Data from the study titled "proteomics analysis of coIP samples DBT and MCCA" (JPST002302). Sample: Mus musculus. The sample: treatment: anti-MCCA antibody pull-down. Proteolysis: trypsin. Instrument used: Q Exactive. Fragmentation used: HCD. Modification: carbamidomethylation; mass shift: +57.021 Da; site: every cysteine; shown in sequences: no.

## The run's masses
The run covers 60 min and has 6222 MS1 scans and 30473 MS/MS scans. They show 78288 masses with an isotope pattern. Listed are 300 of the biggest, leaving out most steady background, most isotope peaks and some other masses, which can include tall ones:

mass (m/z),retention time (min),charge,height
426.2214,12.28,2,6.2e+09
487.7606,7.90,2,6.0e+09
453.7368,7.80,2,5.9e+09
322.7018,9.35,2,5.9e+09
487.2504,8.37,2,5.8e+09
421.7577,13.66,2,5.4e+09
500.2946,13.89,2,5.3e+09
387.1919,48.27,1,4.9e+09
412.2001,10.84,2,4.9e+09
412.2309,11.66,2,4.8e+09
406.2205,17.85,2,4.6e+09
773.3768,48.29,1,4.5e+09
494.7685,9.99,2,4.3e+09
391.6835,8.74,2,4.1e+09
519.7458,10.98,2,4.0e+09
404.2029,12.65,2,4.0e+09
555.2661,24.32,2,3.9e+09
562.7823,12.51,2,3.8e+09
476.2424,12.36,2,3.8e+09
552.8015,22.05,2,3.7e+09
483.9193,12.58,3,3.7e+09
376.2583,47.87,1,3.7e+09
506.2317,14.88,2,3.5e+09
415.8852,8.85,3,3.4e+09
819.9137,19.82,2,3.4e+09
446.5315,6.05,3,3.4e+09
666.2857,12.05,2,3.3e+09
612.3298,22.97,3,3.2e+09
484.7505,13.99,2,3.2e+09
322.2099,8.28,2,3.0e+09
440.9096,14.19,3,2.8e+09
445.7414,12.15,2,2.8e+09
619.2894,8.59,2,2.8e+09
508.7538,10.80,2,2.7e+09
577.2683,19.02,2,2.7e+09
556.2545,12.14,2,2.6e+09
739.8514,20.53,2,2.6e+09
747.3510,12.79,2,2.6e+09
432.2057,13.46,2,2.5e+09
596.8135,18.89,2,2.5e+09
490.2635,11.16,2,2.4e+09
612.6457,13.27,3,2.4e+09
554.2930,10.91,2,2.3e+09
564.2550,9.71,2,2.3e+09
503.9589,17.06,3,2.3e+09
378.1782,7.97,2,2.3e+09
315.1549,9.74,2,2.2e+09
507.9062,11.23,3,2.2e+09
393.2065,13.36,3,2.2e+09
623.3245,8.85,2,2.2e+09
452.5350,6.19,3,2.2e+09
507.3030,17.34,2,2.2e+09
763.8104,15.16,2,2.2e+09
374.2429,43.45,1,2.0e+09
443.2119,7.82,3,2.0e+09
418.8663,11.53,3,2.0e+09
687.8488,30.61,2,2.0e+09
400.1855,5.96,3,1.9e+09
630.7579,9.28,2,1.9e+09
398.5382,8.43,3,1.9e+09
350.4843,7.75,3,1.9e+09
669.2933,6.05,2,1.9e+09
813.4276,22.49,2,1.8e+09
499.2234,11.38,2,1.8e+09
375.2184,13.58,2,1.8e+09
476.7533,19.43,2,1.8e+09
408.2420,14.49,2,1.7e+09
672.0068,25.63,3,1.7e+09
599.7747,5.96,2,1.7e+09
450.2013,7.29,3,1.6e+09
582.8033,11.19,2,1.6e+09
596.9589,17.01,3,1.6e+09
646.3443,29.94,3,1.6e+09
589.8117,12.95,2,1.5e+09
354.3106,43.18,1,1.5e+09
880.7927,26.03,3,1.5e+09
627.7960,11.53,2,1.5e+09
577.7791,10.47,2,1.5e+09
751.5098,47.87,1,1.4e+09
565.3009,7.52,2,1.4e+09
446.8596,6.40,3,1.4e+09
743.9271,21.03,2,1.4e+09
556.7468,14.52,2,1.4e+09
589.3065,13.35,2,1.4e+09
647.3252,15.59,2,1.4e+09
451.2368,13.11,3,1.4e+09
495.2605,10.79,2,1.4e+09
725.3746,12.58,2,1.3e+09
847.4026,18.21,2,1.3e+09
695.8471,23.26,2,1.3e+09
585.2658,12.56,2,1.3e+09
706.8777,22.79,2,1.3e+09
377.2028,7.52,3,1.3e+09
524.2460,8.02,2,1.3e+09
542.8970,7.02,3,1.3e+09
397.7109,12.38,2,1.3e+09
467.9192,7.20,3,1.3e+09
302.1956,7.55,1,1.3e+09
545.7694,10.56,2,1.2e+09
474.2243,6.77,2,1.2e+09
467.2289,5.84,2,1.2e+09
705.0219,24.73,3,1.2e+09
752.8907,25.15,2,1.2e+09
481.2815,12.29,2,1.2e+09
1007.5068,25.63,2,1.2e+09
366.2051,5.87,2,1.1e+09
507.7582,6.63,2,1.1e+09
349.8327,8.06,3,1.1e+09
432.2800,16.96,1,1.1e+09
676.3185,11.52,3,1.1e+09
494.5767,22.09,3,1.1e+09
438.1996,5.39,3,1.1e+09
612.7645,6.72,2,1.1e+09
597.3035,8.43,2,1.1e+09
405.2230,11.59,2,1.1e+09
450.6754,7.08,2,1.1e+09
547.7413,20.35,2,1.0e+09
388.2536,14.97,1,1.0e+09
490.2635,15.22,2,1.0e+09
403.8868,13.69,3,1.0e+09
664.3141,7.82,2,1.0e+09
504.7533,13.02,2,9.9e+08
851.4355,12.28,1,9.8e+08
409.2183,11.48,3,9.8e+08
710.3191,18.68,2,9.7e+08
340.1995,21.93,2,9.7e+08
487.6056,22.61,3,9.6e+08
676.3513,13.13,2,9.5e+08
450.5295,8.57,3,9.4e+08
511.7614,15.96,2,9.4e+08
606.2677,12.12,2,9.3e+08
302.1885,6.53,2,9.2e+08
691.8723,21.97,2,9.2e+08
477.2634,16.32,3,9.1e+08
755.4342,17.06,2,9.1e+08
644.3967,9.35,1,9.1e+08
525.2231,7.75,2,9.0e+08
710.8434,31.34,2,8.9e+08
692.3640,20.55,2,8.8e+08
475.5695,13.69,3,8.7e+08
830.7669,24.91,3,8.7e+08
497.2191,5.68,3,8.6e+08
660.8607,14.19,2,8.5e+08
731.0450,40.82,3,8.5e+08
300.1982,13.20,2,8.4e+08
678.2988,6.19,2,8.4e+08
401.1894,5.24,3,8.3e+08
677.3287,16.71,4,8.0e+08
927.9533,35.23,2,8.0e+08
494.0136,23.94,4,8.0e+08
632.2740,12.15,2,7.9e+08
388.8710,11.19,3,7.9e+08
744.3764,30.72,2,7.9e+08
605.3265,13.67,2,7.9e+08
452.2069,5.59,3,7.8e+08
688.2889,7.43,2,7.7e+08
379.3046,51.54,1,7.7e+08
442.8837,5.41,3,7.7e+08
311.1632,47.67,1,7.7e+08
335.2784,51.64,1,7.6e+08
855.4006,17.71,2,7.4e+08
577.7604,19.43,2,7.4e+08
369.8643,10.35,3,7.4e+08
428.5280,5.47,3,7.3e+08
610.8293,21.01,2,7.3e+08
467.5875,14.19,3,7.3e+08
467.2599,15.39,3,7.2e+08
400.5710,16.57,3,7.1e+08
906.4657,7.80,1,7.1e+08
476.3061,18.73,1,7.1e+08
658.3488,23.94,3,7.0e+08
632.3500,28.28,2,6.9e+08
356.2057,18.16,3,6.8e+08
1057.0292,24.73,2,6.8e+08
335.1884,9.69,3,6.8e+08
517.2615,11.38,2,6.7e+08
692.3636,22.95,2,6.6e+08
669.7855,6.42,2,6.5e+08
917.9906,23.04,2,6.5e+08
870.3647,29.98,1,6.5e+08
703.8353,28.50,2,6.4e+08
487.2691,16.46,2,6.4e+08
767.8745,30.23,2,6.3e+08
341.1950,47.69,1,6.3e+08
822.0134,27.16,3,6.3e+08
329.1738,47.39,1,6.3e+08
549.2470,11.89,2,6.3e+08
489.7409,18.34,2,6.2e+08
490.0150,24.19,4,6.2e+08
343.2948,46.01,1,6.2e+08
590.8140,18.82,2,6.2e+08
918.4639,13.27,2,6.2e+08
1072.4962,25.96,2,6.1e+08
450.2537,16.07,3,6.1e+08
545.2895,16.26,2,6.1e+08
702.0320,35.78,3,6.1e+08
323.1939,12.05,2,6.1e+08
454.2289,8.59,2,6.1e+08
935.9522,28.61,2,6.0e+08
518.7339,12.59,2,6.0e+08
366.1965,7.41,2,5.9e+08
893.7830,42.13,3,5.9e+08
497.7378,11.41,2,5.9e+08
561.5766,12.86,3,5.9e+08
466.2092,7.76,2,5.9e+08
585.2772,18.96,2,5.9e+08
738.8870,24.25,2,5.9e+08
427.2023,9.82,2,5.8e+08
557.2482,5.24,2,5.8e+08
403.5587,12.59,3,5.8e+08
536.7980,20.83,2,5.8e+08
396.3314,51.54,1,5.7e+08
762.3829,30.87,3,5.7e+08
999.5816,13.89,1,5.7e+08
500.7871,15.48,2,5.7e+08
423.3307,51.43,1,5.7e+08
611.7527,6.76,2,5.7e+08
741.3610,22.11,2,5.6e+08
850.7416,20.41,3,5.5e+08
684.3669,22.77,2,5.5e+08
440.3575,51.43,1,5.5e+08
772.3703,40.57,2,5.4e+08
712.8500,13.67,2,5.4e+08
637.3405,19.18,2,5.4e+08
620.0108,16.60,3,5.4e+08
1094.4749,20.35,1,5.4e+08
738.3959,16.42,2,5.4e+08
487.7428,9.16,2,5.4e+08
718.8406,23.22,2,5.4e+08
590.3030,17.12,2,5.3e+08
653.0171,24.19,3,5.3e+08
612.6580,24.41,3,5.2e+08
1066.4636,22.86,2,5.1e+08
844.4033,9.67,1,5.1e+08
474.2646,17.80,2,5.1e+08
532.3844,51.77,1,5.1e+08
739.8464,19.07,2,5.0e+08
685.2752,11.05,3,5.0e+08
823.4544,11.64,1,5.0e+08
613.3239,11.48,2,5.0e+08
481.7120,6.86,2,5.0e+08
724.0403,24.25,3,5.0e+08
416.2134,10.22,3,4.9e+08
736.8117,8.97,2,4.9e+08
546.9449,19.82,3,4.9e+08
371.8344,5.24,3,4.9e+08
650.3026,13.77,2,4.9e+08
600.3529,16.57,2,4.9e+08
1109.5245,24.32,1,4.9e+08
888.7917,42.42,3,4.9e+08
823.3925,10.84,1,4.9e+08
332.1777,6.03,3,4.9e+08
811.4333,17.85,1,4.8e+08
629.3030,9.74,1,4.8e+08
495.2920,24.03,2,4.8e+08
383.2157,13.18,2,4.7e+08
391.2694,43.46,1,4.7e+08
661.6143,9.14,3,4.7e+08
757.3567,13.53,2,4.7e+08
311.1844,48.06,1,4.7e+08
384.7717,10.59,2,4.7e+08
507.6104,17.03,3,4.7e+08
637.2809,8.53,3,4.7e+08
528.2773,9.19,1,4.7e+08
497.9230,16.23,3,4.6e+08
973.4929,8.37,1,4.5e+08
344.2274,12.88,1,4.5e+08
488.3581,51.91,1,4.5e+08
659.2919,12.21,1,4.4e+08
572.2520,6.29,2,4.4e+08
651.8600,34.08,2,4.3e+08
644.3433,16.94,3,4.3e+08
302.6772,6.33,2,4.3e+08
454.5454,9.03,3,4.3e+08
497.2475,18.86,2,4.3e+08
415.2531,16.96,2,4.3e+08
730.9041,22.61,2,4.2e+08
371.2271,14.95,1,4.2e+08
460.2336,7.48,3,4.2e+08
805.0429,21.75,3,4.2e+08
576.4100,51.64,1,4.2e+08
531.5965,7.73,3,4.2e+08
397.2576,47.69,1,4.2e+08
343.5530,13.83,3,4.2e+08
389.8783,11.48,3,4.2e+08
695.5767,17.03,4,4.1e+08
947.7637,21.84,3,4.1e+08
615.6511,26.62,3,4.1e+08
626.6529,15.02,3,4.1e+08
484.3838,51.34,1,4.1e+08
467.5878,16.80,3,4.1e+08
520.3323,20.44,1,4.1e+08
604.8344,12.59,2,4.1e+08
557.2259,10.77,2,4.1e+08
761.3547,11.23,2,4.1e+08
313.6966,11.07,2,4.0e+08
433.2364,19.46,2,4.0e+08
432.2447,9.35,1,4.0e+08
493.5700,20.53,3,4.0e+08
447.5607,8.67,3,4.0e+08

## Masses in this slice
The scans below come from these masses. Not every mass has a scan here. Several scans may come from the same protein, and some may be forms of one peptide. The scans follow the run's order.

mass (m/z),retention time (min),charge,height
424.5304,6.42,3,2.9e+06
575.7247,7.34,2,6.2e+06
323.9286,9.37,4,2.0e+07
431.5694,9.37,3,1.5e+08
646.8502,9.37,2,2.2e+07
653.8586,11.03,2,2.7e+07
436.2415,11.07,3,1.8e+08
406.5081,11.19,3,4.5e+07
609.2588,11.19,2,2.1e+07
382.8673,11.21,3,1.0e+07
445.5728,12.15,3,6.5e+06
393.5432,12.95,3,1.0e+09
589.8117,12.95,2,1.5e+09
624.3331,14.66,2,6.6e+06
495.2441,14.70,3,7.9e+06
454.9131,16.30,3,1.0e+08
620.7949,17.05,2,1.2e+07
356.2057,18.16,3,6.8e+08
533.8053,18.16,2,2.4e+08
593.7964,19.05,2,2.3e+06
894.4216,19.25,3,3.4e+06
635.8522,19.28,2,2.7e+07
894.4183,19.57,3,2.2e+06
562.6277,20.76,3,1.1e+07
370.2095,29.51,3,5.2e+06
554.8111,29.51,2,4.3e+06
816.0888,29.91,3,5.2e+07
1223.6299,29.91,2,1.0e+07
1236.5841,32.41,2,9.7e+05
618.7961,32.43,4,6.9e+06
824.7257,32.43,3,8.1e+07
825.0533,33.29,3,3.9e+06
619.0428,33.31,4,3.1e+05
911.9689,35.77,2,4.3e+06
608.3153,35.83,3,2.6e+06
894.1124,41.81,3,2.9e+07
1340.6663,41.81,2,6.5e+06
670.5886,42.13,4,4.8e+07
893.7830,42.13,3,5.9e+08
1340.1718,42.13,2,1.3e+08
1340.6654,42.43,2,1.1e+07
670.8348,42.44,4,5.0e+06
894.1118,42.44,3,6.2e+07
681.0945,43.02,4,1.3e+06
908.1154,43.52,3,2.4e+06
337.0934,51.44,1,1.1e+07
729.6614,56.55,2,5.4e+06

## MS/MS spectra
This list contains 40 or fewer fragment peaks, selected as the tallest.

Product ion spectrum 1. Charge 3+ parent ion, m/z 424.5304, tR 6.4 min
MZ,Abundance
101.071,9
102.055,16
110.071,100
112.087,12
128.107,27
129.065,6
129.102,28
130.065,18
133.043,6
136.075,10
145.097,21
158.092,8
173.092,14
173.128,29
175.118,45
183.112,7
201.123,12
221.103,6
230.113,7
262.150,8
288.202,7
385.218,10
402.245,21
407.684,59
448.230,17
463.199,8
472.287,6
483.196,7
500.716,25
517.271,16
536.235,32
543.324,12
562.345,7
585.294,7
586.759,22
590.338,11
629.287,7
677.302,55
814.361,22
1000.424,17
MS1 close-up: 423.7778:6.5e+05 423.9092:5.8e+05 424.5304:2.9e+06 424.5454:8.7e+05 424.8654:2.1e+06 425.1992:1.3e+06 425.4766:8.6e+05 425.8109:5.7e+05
Candidate peptides: {"VTAGQ(deam)HCDNLR": 0.95}
From: Keratin, type II cuticular Hb4 (Krt84, Q99M73) (or a close relative), a common contaminant
Labelled peaks: 175.118: y1, 288.202: y2, 402.245: y3, 517.271: y4, 677.302: y5, 814.361: y6, 407.684: y6(2+), 1000.424: y8, 500.716: y8(2+), 536.235: y9(2+), 586.759: y10(2+), 201.123: b2, 158.092: y1-17, 385.218: y3-17, 463.199: y7-18(2+), 183.112: b2-18, 173.128: a2, 101.071: int AG-28, 129.065: int AG, 145.097: int TA-28, 173.092: int TA, 230.113: int TAG, 110.071: imm(H), 112.087: imm(R-17), 133.043: imm(C(cam))

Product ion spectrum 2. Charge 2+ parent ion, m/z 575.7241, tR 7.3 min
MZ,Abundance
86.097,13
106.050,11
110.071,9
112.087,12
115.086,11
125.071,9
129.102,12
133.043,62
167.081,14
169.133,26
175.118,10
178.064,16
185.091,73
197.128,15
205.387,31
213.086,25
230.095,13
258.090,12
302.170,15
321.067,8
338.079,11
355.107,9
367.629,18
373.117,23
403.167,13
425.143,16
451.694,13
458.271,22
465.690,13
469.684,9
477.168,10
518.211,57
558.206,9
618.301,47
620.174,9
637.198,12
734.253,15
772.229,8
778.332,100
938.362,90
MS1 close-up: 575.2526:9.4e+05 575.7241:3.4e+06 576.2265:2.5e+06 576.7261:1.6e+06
Candidate peptides: {"DPCCCRPVS": 0.99}
Labelled peaks: 106.050: y1, 302.170: y3, 458.271: y4, 618.301: y5, 778.332: y6, 938.362: y7, 469.684: y7(2+), 518.211: y8(2+), 213.086: b2, 373.117: b3, 425.143: b6(2+), 355.107: b3-18, 185.091: a2, 169.133: int PV-28, 197.128: int PV, 230.095: int PC-28, 258.090: int PC, 321.067: int CC, 477.168: int CCR, 637.198: int CCCR, 734.253: int PCCCR, 112.087: imm(R-17), 133.043: imm(C(cam))

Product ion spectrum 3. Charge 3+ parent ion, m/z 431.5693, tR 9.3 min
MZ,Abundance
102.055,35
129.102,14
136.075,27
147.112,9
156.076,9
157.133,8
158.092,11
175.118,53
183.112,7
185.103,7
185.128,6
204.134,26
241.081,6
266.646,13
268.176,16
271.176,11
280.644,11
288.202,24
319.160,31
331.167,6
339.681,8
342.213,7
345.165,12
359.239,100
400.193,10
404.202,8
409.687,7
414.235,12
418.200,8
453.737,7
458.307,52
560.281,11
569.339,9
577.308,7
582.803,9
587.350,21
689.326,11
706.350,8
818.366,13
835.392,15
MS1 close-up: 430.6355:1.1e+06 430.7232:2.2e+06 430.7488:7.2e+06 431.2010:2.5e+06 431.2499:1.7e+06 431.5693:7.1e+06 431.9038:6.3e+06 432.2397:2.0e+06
Candidate peptides: {"KRYEEEVALR": 0.99}
From: Keratin, type II cuticular 87 (Krt87, Q6IMF0) (or a close relative)
Labelled peaks: 175.118: y1, 288.202: y2, 359.239: y3, 458.307: y4, 587.350: y5, 582.803: y9(2+), 577.308: b4, 706.350: b5, 835.392: b6, 418.200: b6(2+), 158.092: y1-17, 271.176: y2-17, 342.213: y3-17, 569.339: y5-18, 268.176: b2-17, 560.281: b4-17, 280.644: b4-17(2+), 689.326: b5-17, 345.165: b5-17(2+), 818.366: b6-17, 409.687: b6-17(2+), 157.133: int AL-28, 185.128: int AL, 102.055: imm(E), 136.075: imm(Y)

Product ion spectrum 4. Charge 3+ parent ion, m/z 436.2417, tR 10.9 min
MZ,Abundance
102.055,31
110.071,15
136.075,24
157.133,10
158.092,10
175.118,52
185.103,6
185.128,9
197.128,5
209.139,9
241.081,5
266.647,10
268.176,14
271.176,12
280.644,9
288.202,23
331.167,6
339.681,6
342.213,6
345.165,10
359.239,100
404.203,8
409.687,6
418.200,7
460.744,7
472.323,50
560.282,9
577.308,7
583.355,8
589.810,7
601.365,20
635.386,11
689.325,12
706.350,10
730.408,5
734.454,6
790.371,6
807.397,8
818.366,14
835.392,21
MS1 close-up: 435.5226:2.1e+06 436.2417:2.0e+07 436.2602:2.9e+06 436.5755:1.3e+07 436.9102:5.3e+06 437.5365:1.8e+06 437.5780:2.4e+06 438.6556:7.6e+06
Candidate peptides: no confident match

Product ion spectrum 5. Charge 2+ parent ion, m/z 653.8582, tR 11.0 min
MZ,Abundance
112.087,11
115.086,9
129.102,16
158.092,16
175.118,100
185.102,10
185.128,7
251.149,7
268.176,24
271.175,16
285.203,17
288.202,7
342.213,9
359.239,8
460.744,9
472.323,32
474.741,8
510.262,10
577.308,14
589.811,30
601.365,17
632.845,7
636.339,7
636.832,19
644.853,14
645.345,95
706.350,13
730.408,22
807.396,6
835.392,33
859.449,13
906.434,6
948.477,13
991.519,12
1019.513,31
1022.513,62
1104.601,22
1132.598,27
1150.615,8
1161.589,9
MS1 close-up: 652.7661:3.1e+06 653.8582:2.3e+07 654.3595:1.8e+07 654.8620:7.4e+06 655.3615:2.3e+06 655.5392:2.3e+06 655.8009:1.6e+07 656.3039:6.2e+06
Candidate peptides: unknown

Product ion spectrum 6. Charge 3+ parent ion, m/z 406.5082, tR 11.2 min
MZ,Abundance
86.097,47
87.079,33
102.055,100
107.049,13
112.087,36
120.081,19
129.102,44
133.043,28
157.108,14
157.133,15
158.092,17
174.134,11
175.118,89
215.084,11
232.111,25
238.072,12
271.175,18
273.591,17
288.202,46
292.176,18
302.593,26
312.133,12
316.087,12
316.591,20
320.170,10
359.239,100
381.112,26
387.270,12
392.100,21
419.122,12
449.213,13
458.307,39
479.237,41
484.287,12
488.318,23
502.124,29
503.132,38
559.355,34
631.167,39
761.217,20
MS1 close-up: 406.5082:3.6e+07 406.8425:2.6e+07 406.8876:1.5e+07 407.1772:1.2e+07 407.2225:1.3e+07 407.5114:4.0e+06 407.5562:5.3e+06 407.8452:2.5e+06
Relative to scan 3, the neutral mass is about 75.18 Da lighter. Recurring here: that scan's y1, y2, y3 and y4. Shifted by that mass: scan 3's b4 to 502.124 (b3 here), b5 to 631.167 (b4 here).
Candidate peptides: {"RYEEEVALR + an iron(III) ion in place of three protons (+52.911 Da) (site open)": 0.90}
From: Keratin, type II cuticular 87 (Krt87, Q6IMF0) (or a close relative)
Labelled peaks: 175.118: y1, 288.202: y2, 359.239: y3, 458.307: y4, 320.170: b2, 502.124: b3, 631.167: b4, 316.087: b4(2+), 157.108: y1-18, 158.092: y1-17, 271.175: y2-17, 292.176: a2, 86.097: imm(L/I), 102.055: imm(E), 112.087: imm(R-17)

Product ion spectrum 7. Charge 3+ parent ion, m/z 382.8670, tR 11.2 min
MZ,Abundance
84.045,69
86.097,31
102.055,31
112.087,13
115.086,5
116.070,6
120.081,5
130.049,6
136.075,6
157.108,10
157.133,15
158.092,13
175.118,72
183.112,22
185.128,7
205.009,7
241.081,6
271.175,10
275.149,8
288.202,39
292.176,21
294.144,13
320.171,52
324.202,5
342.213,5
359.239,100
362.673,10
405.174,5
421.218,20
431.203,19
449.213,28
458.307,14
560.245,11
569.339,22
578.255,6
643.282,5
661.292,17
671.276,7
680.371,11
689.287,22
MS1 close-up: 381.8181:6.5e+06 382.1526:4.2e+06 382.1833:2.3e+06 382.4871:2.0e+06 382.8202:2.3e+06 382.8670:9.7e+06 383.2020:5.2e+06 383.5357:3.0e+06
Against scan 6, this peptide measures about 70.92 Da lighter. Recurring here: that scan's b2, y1, y2, y3 and y4.
Candidate peptides: {"RYEEE(-h2o)VALR": 0.80, "RYEE(-h2o)EVALR": 0.10}
Positional isomers that this scan does not fully resolve.
From: Keratin, type II cuticular 87 (Krt87, Q6IMF0) (or a close relative)
Labelled peaks (top candidate): 175.118: y1, 288.202: y2, 359.239: y3, 458.307: y4, 569.339: y5, 320.171: b2, 449.213: b3, 578.255: b4, 689.287: b5, 157.108: y1-18, 158.092: y1-17, 271.175: y2-17, 342.213: y3-17, 680.371: y6-18, 431.203: b3-18, 560.245: b4-18, 671.276: b5-18, 292.176: a2, 421.218: a3, 661.292: a5, 157.133: int AL-28, 185.128: int AL, 241.081: int EE(-h2o), 84.045: imm(E-18), 86.097: imm(L/I), 102.055: imm(E), 112.087: imm(R-17), 136.075: imm(Y)

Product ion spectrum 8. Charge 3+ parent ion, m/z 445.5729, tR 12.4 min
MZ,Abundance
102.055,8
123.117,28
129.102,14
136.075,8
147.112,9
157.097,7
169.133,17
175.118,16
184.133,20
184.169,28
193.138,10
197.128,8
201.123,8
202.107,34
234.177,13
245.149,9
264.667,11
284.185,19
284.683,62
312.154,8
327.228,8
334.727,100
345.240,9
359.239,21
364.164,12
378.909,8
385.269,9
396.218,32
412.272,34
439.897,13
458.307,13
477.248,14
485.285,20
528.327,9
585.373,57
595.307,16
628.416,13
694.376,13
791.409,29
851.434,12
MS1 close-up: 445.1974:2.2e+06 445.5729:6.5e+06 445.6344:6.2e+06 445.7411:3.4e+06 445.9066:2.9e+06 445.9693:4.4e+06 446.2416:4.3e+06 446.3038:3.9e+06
Candidate peptides: no reliable match

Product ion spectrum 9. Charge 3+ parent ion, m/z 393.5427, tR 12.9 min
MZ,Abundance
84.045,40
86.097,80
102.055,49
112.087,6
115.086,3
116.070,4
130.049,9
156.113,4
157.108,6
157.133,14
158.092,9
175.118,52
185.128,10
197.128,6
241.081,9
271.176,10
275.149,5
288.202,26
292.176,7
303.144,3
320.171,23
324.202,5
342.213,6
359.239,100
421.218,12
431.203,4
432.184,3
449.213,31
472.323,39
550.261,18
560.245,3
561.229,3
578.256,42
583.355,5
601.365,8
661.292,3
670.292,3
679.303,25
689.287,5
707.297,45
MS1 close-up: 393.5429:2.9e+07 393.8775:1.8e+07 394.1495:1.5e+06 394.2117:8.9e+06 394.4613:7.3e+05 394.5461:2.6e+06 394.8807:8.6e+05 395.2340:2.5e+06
Candidate peptides: unassigned

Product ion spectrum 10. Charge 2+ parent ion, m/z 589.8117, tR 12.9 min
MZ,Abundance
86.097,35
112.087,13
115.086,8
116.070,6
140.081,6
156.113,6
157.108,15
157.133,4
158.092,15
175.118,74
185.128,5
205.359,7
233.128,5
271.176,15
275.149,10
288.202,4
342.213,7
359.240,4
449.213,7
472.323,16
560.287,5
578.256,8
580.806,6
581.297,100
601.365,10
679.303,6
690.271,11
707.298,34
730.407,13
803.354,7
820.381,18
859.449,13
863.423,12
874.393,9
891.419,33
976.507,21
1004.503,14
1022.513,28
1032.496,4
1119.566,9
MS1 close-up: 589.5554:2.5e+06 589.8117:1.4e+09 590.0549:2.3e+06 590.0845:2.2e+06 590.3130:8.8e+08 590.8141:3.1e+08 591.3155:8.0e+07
Candidate peptides: no peptide assigned

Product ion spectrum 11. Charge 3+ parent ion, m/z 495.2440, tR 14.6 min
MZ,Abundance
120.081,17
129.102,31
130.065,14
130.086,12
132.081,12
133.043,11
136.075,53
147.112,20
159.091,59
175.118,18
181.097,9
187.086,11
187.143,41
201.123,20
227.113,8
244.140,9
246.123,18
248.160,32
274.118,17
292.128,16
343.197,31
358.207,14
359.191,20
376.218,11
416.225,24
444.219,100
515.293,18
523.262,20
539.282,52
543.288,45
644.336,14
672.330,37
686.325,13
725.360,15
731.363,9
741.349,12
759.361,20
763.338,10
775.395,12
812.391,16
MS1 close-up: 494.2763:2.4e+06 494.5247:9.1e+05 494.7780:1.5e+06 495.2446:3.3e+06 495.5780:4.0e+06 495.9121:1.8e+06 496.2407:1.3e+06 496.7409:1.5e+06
Candidate peptides: no peptide assigned

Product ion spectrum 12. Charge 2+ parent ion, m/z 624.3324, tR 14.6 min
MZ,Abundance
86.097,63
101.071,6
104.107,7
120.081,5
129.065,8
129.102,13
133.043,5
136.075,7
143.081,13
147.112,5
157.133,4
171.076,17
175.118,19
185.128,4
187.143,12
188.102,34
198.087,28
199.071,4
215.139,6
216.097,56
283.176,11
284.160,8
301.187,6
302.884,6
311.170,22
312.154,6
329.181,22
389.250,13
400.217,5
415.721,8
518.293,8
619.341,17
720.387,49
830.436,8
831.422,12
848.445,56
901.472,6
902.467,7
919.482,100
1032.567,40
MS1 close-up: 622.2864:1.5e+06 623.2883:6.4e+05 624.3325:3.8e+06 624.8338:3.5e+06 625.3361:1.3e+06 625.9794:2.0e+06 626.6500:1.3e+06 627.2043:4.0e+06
Candidate peptides: {"NTLAQTTETLR": 0.75, "something else": 0.25}
Labelled peaks: 175.118: y1, 389.250: y3, 518.293: y4, 619.341: y5, 720.387: y6, 848.445: y7, 919.482: y8, 1032.567: y9, 216.097: b2, 329.181: b3, 400.217: b4, 830.436: y7-18, 831.422: y7-17, 415.721: y7-18(2+), 901.472: y8-18, 198.087: b2-18, 199.071: b2-17, 311.170: b3-18, 312.154: b3-17, 188.102: a2, 301.187: a3, 157.133: int LA-28, 185.128: int LA, 187.143: int TL-28, 215.139: int TL, 86.097: imm(L/I), 101.071: imm(Q)

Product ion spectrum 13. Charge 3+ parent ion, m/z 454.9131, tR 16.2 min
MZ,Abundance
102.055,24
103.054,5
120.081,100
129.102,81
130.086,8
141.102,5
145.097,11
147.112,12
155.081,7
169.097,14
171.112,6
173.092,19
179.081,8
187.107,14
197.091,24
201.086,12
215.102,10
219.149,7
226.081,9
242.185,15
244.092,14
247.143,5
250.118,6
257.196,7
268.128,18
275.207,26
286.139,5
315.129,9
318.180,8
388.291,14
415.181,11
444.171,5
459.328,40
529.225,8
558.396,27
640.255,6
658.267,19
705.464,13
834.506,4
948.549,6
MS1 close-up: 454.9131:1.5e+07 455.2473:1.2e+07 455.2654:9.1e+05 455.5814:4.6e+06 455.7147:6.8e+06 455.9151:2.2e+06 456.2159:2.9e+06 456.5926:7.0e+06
Candidate peptides: {"(+26)-ATSENEFVALKK": 0.65, "something else": 0.35}
From: Keratin, type II cuticular 87 (Krt87, Q6IMF0) (or a close relative), if the peptide is right
Labelled peaks: 147.112: y1, 275.207: y2, 388.291: y3, 459.328: y4, 558.396: y5, 705.464: y6, 834.506: y7, 948.549: y8, 286.139: b3, 415.181: b4, 529.225: b5, 658.267: b6, 129.102: y1-18, 130.086: y1-17, 257.196: y2-18, 268.128: b3-18, 640.255: b6-18, 171.112: a2, 219.149: int FV-28, 226.081: int EN-18, 242.185: int LK, 244.092: int EN, 247.143: int FV, 318.180: int FVA, 102.055: imm(E), 120.081: imm(F)

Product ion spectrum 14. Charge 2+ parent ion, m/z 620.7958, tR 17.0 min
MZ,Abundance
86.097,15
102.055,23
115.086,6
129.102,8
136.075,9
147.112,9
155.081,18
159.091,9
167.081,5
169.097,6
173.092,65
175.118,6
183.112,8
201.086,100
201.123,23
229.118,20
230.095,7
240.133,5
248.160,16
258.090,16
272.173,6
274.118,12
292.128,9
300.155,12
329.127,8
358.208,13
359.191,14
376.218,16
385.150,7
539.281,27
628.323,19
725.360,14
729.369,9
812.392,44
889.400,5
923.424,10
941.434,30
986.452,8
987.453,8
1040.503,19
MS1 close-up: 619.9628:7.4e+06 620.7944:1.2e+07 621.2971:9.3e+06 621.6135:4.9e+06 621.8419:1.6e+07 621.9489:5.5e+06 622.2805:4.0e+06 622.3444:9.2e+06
Candidate peptides: no reliable match

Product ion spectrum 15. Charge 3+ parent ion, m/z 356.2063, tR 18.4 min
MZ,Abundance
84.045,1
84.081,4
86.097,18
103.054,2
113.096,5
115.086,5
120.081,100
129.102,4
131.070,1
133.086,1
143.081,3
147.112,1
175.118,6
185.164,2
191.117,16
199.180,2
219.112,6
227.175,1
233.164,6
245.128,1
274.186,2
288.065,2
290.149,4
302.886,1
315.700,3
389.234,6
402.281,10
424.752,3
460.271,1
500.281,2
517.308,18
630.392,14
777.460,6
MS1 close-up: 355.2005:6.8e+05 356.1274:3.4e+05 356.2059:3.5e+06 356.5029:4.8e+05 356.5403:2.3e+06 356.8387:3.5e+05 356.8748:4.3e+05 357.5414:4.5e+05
Candidate peptides: {"FAAFIDKVR": 0.99}
Labelled peaks: 175.118: y1, 274.186: y2, 402.281: y3, 517.308: y4, 630.392: y5, 315.700: y5(2+), 777.460: y6, 389.234: y6(2+), 424.752: y7(2+), 460.271: y8(2+), 219.112: b2, 290.149: b3, 500.281: y4-17, 191.117: a2, 115.086: int AA-28, 143.081: int AA, 84.081: imm(K-17), 86.097: imm(L/I), 120.081: imm(F)

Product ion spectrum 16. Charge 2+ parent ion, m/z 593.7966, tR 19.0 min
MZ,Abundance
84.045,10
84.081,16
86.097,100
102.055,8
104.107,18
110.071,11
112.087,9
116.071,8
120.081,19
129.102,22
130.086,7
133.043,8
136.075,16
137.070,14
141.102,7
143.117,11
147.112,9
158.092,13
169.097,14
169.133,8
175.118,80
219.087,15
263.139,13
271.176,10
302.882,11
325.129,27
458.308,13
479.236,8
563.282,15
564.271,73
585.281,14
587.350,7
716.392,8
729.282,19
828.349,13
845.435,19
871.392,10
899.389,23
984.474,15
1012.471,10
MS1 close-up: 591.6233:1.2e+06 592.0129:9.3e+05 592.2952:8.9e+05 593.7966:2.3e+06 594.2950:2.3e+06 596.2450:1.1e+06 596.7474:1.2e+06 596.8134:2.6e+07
Relative to scan 3, the neutral mass is about 106.11 Da lighter. Recurring here: that scan's y1, y4 and y5. Shifted by that mass: that scan's b6 to 729.282 (b5 here).
Candidate peptides: {"RYEEEVALR + a sodium ion in place of a proton (+21.982 Da) (site open)": 0.90}
From: Keratin, type II cuticular 87 (Krt87, Q6IMF0) (or a close relative)
Labelled peaks: 175.118: y1, 458.308: y4, 587.350: y5, 716.392: y6, 729.282: b5, 828.349: b6, 899.389: b7, 1012.471: b8, 158.092: y1-17, 271.176: y2-17, 871.392: a7, 984.474: a8, 585.281: parent-17(2+), 84.045: imm(E-18), 86.097: imm(L/I), 102.055: imm(E), 112.087: imm(R-17), 136.075: imm(Y)

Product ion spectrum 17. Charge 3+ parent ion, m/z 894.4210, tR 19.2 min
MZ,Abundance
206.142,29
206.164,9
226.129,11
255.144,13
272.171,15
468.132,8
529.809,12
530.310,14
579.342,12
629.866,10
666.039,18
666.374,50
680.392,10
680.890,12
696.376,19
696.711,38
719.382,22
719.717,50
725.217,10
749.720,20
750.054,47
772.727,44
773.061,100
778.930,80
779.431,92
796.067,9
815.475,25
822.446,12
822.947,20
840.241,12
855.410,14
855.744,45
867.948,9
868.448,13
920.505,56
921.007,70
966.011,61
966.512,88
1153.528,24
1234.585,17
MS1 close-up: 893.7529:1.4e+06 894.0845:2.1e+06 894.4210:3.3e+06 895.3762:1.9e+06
Candidate peptides: {"DPCCCRPVSCQTVSRPVTFVPR picked at isotope +3": 0.60, "something else": 0.40}
Labelled peaks: 272.171: y2, 815.475: y7, 529.809: y9(2+), 579.342: y10(2+), 629.866: y11(2+), 255.144: y2-17, 530.310: y9(2+) iso1

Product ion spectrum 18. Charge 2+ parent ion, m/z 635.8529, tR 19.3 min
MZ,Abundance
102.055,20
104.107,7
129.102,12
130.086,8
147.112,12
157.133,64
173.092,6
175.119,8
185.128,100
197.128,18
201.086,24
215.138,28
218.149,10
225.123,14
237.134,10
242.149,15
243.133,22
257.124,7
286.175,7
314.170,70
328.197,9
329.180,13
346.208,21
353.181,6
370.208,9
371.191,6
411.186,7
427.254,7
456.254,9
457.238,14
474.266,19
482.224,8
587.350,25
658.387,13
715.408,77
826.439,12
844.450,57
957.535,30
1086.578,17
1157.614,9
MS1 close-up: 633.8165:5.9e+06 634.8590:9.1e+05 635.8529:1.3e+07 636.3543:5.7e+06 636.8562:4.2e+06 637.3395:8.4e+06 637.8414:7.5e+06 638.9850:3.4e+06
Candidate peptides: none found

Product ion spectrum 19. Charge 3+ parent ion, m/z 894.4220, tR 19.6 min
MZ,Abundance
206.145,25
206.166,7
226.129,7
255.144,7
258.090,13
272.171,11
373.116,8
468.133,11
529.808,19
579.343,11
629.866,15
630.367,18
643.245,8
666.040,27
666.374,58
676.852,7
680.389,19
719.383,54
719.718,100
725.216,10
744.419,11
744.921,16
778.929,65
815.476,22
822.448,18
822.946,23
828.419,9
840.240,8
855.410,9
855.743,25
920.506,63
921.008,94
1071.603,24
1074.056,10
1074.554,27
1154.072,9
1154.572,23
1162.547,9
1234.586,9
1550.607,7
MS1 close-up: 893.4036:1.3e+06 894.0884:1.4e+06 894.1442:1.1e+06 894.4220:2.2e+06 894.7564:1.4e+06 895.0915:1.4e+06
Candidate peptides: {"DPCCCRPVSCQTVSRPVTFVPR picked at isotope +3": 0.85, "something else": 0.15}
Labelled peaks: 272.171: y2, 815.476: y7, 529.808: y9(2+), 579.343: y10(2+), 629.866: y11(2+), 373.116: b3, 255.144: y2-17, 630.367: y11(2+) iso1

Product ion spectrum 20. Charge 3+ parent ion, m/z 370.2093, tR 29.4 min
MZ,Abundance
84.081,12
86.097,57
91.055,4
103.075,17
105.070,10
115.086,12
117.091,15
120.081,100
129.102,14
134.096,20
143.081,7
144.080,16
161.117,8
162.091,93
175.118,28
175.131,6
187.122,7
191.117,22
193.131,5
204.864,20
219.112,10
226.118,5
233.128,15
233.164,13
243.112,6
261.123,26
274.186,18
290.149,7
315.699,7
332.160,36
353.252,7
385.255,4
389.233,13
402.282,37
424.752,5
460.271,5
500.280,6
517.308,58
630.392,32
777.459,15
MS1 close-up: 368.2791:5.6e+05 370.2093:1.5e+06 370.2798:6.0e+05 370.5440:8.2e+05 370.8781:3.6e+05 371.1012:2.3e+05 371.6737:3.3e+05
Compared with scan 15, this peptide measures about 42.01 Da heavier. The peaks in common include that scan's y3, y4, y5, y5(2+), y6, y6(2+), y7(2+) and y8(2+). Moved by the same mass: that scan's b2 to 261.123, b3 to 332.160.
Candidate peptides: {"(ac)-FAAFIDKVR": 0.90}
Labelled peaks: 175.118: y1, 274.186: y2, 402.282: y3, 517.308: y4, 630.392: y5, 315.699: y5(2+), 777.459: y6, 389.233: y6(2+), 424.752: y7(2+), 460.271: y8(2+), 261.123: b2, 332.160: b3, 385.255: y3-17, 193.131: y3-17(2+), 500.280: y4-17, 243.112: b2-18, 162.091: a1, 233.128: a2, 115.086: int AA-28, 143.081: int AA, 191.117: int AF-28, 219.112: int AF, 290.149: int AAF, 84.081: imm(K-17), 86.097: imm(L/I), 120.081: imm(F)

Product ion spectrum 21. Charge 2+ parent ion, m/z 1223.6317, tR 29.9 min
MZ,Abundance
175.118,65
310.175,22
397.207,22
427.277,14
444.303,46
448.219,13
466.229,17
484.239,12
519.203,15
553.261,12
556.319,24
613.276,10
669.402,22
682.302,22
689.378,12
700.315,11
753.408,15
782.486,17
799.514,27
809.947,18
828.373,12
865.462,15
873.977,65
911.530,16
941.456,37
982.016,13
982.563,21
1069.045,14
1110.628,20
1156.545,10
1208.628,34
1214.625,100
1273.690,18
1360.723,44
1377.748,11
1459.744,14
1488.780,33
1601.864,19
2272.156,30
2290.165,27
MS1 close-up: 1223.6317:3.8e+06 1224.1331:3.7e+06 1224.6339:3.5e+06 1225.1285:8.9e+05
Candidate peptides: {"(pyro)-QVVSSSEQLQSYQAEIIELRR": 0.99}
Labelled peaks: 175.118: y1, 444.303: y3, 799.514: y6, 1377.748: y11, 689.378: y11(2+), 753.408: y12(2+), 809.947: y13(2+), 873.977: y14(2+), 982.016: y16(2+), 1069.045: y18(2+), 310.175: b3, 397.207: b4, 484.239: b5, 700.315: b7, 828.373: b8, 941.456: b9, 1156.545: b11, 2272.156: b20, 427.277: y3-17, 556.319: y4-17, 669.402: y5-17, 782.486: y6-17, 911.530: y7-17, 982.563: y8-17, 1110.628: y9-17, 1273.690: y10-17, 1360.723: y11-17, 1488.780: y12-17, 1601.864: y13-17, 865.462: y14-17(2+), 466.229: b5-18, 553.261: b6-18, 682.302: b7-18, 1214.625: parent-18(2+)

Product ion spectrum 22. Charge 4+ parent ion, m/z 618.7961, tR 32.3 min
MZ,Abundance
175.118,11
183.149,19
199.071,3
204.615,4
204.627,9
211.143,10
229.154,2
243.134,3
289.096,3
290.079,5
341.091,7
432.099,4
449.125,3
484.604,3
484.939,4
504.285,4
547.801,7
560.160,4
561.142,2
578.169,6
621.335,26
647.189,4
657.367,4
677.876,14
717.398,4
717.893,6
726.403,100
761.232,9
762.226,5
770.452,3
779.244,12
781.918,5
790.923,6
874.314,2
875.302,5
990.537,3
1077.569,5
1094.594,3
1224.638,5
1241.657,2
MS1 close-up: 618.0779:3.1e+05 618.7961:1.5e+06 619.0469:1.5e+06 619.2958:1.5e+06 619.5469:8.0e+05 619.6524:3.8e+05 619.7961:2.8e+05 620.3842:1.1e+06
Candidate peptides: {"QCCESNLEPLFSGYIETLRR": 0.99}
Labelled peaks: 175.118: y1, 504.285: y8(2+), 1094.594: y9, 547.801: y9(2+), 1241.657: y10, 621.335: y10(2+), 677.876: y11(2+), 726.403: y12(2+), 484.604: y12(3+), 790.923: y13(2+), 289.096: b2, 449.125: b3, 578.169: b4, 779.244: b6, 657.367: y5-17, 770.452: y6-17, 990.537: y8-17, 1077.569: y9-17, 1224.638: y10-17, 717.398: y12-18(2+), 717.893: y12-17(2+), 781.918: y13-18(2+), 432.099: b3-17, 560.160: b4-18, 561.142: b4-17, 647.189: b5-18, 761.232: b6-18, 874.314: b7-18, 875.302: b7-17, 183.149: int PL-28, 211.143: int PL, 243.134: int LE, 290.079: int CE, 484.939: y12(3+) iso1

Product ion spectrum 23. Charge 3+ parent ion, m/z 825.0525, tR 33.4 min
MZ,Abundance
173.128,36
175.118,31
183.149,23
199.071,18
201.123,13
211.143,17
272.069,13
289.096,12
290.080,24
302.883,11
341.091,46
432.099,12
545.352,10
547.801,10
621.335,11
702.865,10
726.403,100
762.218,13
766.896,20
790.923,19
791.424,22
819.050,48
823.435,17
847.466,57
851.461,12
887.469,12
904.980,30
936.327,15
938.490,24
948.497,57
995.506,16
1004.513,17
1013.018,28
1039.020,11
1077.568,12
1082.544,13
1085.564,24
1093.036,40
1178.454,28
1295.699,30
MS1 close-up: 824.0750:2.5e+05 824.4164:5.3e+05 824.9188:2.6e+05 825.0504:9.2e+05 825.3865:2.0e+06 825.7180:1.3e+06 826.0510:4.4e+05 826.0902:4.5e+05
Relative to scan 22, the neutral mass is about 0.98 Da heavier. Shared peaks include that scan's b2, y1, y9(2+), y10(2+), y12(2+) and y13(2+).
Candidate peptides: {"QCCESN(deam)LEPLFSGYIETLRR": 0.99}
Labelled peaks: 175.118: y1, 545.352: y4, 547.801: y9(2+), 621.335: y10(2+), 726.403: y12(2+), 790.923: y13(2+), 847.466: y14(2+), 904.980: y15(2+), 948.497: y16(2+), 1013.018: y17(2+), 1093.036: y18(2+), 289.096: b2, 1077.568: y9-17, 272.069: b2-17, 432.099: b3-17, 762.218: b6-18, 819.050: parent-18(3+), 183.149: int PL-28, 211.143: int PL, 290.080: int CE, 791.424: y13(2+) iso1

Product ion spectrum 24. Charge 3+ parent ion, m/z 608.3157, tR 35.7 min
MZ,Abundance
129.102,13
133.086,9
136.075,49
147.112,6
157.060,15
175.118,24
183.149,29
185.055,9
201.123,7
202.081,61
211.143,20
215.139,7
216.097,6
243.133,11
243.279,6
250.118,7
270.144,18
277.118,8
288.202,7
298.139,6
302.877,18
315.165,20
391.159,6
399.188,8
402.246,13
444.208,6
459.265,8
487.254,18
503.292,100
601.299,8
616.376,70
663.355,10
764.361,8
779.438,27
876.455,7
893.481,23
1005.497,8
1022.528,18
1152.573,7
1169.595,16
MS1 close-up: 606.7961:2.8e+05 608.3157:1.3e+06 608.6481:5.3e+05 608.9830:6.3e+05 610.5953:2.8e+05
Candidate peptides: no reliable match

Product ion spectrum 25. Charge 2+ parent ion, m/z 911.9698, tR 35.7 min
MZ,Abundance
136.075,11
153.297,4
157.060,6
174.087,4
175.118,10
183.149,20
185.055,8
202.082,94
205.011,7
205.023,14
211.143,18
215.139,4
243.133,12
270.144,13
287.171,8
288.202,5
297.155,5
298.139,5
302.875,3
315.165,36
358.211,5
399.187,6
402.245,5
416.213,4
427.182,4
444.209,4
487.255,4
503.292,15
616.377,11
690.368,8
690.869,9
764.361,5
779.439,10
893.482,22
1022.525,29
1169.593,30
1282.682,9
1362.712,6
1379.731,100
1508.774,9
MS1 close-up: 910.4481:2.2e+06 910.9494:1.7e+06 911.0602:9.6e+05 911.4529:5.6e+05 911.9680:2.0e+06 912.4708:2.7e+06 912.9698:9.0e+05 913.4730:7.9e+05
Candidate peptides: unknown

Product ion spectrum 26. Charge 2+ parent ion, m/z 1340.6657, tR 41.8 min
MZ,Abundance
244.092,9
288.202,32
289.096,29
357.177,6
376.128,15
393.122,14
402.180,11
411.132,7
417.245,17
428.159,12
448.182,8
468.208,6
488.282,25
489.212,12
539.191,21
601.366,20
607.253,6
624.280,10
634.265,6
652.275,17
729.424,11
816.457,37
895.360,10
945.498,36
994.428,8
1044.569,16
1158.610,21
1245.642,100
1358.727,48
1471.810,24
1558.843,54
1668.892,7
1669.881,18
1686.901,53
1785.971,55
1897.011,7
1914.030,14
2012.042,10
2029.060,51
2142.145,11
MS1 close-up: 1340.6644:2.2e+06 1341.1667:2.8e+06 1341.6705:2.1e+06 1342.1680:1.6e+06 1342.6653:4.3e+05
Candidate peptides: {"YSCQLN(deam)QVQSLISNVESQLAEIR": 0.90, "YSCQLNQ(deam)VQSLISNVESQLAEIR": 0.05}
Positional isomers that this scan does not fully resolve.
Labelled peaks (top candidate): 288.202: y2, 417.245: y3, 488.282: y4, 601.366: y5, 729.424: y6, 816.457: y7, 945.498: y8, 1044.569: y9, 1158.610: y10, 1245.642: y11, 1358.727: y12, 1471.810: y13, 1558.843: y14, 1686.901: y15, 1785.971: y16, 1914.030: y17, 2029.060: y18, 2142.145: y19, 411.132: b3, 539.191: b4, 652.275: b5, 895.360: b7, 994.428: b8, 1668.892: y15-18, 1669.881: y15-17, 1897.011: y17-17, 2012.042: y18-17, 393.122: b3-18, 634.265: b5-18, 624.280: a5, 244.092: int N(deam)Q, 289.096: int CQ, 357.177: int QLN(deam), 376.128: int SCQ, 402.180: int CQL, 489.212: int SCQL

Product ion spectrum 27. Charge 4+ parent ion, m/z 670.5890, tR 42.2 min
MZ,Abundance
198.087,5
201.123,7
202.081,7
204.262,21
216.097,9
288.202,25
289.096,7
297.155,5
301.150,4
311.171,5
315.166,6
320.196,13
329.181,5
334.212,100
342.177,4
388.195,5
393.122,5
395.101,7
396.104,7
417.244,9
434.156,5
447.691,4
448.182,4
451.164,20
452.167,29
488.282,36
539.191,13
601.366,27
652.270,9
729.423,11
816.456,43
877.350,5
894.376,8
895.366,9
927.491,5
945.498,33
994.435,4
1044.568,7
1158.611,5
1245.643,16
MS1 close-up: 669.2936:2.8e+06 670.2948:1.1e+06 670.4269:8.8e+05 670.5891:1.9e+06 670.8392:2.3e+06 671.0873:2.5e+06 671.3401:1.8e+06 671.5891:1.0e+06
Against scan 26, the neutral mass is about 0.99 Da lighter. The peaks in common include scan 26's y4, y5, y6, y7, y8, y9, y10 and y11. Shifted by that mass: scan 26's b7 to 894.376.
Candidate peptides: {"YSCQLNQVQSLISNVESQLAEIR": 0.99}
Labelled peaks: 288.202: y2, 417.244: y3, 488.282: y4, 601.366: y5, 729.423: y6, 816.456: y7, 945.498: y8, 1044.568: y9, 1158.611: y10, 1245.643: y11, 539.191: b4, 652.270: b5, 894.376: b7, 927.491: y8-18, 393.122: b3-18, 877.350: b7-17, 198.087: int QS-18, 201.123: int SL, 202.081: int SN, 216.097: int QS, 289.096: int CQ, 297.155: int VQS-18, 301.150: int SNV, 311.171: int QSL-18, 315.166: int VQS, 329.181: int QSL, 342.177: int NQV

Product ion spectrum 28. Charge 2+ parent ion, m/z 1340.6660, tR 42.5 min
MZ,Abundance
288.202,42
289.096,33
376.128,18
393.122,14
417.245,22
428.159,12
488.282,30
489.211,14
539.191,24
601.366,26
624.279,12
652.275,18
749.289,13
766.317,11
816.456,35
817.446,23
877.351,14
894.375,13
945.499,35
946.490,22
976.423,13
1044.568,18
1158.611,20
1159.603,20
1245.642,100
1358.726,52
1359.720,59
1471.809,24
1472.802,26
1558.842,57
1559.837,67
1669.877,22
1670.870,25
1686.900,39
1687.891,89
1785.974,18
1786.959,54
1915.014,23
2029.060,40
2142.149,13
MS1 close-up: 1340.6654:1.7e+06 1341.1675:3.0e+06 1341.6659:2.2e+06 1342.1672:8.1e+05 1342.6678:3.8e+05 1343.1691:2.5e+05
The same precursor as scan 26. A modification may sit on another residue here, which would move the fragments between the two sites. The peaks in common include that scan's y9, y10, y11, y12, y13, y14, y18 and y19.
Candidate peptides: {"YSCQLNQVQ(deam)SLISNVESQLAEIR": 0.90}
Labelled peaks: 288.202: y2, 417.245: y3, 488.282: y4, 601.366: y5, 816.456: y7, 945.499: y8, 1044.568: y9, 1158.611: y10, 1245.642: y11, 1358.726: y12, 1471.809: y13, 1558.842: y14, 1687.891: y15, 1786.959: y16, 1915.014: y17, 2029.060: y18, 2142.149: y19, 539.191: b4, 652.275: b5, 766.317: b6, 894.375: b7, 1669.877: y15-18, 1670.870: y15-17, 393.122: b3-18, 749.289: b6-17, 877.351: b7-17, 976.423: b8-17, 624.279: a5, 289.096: int CQ, 376.128: int SCQ, 489.211: int SCQL, 1359.720: y12 iso1, 1472.802: y13 iso1, 1559.837: y14 iso1

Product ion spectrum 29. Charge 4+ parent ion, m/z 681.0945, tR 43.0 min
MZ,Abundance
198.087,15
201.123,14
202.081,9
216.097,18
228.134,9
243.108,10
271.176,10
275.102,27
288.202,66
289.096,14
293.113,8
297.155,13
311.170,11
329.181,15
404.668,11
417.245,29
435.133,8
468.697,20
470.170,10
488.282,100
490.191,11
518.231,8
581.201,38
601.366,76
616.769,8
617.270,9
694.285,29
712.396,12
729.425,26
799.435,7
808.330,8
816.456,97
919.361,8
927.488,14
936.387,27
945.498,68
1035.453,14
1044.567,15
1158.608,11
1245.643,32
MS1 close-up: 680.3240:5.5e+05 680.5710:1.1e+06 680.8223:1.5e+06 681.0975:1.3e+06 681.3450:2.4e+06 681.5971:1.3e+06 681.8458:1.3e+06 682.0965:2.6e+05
Against scan 27, the neutral mass is about 42.02 Da heavier. Recurring here: that scan's y4, y5, y6, y7, y8, y9, y10 and y11. Shifted by that mass: scan 27's b4 to 581.201, b5 to 694.285, b7 to 936.387.
Candidate peptides: {"(ac)-YSCQLNQVQSLISNVESQLAEIR": 0.90}
Labelled peaks: 288.202: y2, 417.245: y3, 488.282: y4, 601.366: y5, 729.425: y6, 816.456: y7, 945.498: y8, 1044.567: y9, 1158.608: y10, 1245.643: y11, 293.113: b2, 581.201: b4, 694.285: b5, 808.330: b6, 936.387: b7, 1035.453: b8, 271.176: y2-17, 712.396: y6-17, 799.435: y7-17, 927.488: y8-18, 275.102: b2-18, 435.133: b3-18, 919.361: b7-17, 198.087: int QS-18, 201.123: int SL, 202.081: int SN, 216.097: int QS, 228.134: int LN, 243.108: int NQ, 289.096: int CQ, 311.170: int QSL-18, 329.181: int QSL

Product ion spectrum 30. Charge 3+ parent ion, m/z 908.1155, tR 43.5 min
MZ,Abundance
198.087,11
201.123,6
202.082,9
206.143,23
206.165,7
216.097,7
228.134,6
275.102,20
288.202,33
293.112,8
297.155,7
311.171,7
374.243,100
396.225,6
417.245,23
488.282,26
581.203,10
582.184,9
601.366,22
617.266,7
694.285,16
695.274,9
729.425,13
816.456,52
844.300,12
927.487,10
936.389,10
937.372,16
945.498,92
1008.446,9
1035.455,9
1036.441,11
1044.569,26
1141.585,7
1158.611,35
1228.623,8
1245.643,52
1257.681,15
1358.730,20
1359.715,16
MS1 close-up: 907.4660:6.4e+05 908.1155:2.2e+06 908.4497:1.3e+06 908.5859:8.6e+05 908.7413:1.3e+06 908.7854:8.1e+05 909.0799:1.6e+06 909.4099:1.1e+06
Against scan 27, this peptide measures about 43.00 Da heavier. Shared peaks include scan 27's y4, y5, y6, y7, y8, y9, y10 and y11. Moved by the same mass: scan 27's b5 to 695.274.
Candidate peptides: {"(carb)-YSCQLNQVQSLISNVESQLAEIR": 0.75, "something else": 0.25}
Labelled peaks: 288.202: y2, 417.245: y3, 488.282: y4, 601.366: y5, 729.425: y6, 816.456: y7, 945.498: y8, 1044.569: y9, 1158.611: y10, 1245.643: y11, 1358.730: y12, 695.274: b5, 1036.441: b8, 927.487: y8-18, 1141.585: y10-17, 1228.623: y11-17, 198.087: int QS-18, 201.123: int SL, 202.082: int SN, 216.097: int QS, 228.134: int LN

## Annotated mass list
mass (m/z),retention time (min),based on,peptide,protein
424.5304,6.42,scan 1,VTAGQ(deam)HCDNLR,"Krt84 (or a close relative), a contaminant"
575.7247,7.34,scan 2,DPCCCRPVS,-
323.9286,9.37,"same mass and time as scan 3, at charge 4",KRYEEEVALR,Krt87 (or a close relative)
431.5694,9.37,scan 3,KRYEEEVALR,Krt87 (or a close relative)
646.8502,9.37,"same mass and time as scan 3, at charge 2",KRYEEEVALR,Krt87 (or a close relative)
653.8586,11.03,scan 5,unknown,-
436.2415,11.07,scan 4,unknown,-
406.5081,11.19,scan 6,"RYEEEVALR, carrying an iron(III) ion in place of three protons (+52.911 Da) at an undetermined site",Krt87 (or a close relative)
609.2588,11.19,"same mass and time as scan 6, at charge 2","RYEEEVALR and an iron(III) ion in place of three protons (+52.911 Da), position not fixed by the fragments",Krt87 (or a close relative)
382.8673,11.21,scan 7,RYEEE(-h2o)VALR (site uncertain),Krt87 (or a close relative)
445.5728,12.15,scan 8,unknown,-
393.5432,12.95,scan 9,unknown,-
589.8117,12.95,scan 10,unknown,-
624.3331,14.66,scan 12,NTLAQTTETLR (uncertain),-
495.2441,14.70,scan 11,unknown,-
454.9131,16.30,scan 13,(+26)-ATSENEFVALKK (uncertain),"Krt87 (or a close relative), if the peptide is right"
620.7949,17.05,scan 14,unknown,-
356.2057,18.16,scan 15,FAAFIDKVR,-
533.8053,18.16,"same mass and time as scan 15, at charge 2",FAAFIDKVR,-
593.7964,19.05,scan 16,"RYEEEVALR and a sodium ion in place of a proton (+21.982 Da), position not fixed by the fragments",Krt87 (or a close relative)
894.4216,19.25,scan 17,DPCCCRPVSCQTVSRPVTFVPR picked at isotope +3 (uncertain),-
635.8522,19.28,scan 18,unknown,-
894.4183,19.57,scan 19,DPCCCRPVSCQTVSRPVTFVPR picked at isotope +3,-
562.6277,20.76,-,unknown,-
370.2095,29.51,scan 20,(ac)-FAAFIDKVR,-
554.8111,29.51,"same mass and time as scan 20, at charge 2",(ac)-FAAFIDKVR,-
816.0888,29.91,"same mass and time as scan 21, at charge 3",(pyro)-QVVSSSEQLQSYQAEIIELRR,-
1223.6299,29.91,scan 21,(pyro)-QVVSSSEQLQSYQAEIIELRR,-
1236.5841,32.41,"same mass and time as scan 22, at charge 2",QCCESNLEPLFSGYIETLRR,-
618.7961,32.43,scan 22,QCCESNLEPLFSGYIETLRR,-
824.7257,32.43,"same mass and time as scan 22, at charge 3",QCCESNLEPLFSGYIETLRR,-
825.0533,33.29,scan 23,QCCESN(deam)LEPLFSGYIETLRR,-
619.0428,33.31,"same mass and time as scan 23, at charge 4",QCCESN(deam)LEPLFSGYIETLRR,-
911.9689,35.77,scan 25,unknown,-
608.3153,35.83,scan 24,unknown,-
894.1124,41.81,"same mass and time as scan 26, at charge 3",YSCQLN(deam)QVQSLISNVESQLAEIR (site uncertain),-
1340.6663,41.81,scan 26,YSCQLN(deam)QVQSLISNVESQLAEIR (site uncertain),-
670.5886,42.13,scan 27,YSCQLNQVQSLISNVESQLAEIR,-
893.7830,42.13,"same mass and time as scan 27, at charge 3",YSCQLNQVQSLISNVESQLAEIR,-
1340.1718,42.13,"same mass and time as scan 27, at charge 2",YSCQLNQVQSLISNVESQLAEIR,-
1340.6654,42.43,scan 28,YSCQLNQVQ(deam)SLISNVESQLAEIR,-
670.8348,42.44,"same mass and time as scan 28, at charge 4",YSCQLNQVQ(deam)SLISNVESQLAEIR,-
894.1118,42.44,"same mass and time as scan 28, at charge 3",YSCQLNQVQ(deam)SLISNVESQLAEIR,-
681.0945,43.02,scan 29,(ac)-YSCQLNQVQSLISNVESQLAEIR,-
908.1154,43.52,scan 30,(carb)-YSCQLNQVQSLISNVESQLAEIR (uncertain),-
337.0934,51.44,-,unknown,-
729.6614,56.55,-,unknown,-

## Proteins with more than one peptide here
- Scans 3, 6, 7 and 16: 2 peptides of Keratin, type II cuticular 87 (Krt87, Q6IMF0). These scans cover residues 197-206 of its 495 residues. Scan 13 may belong here too.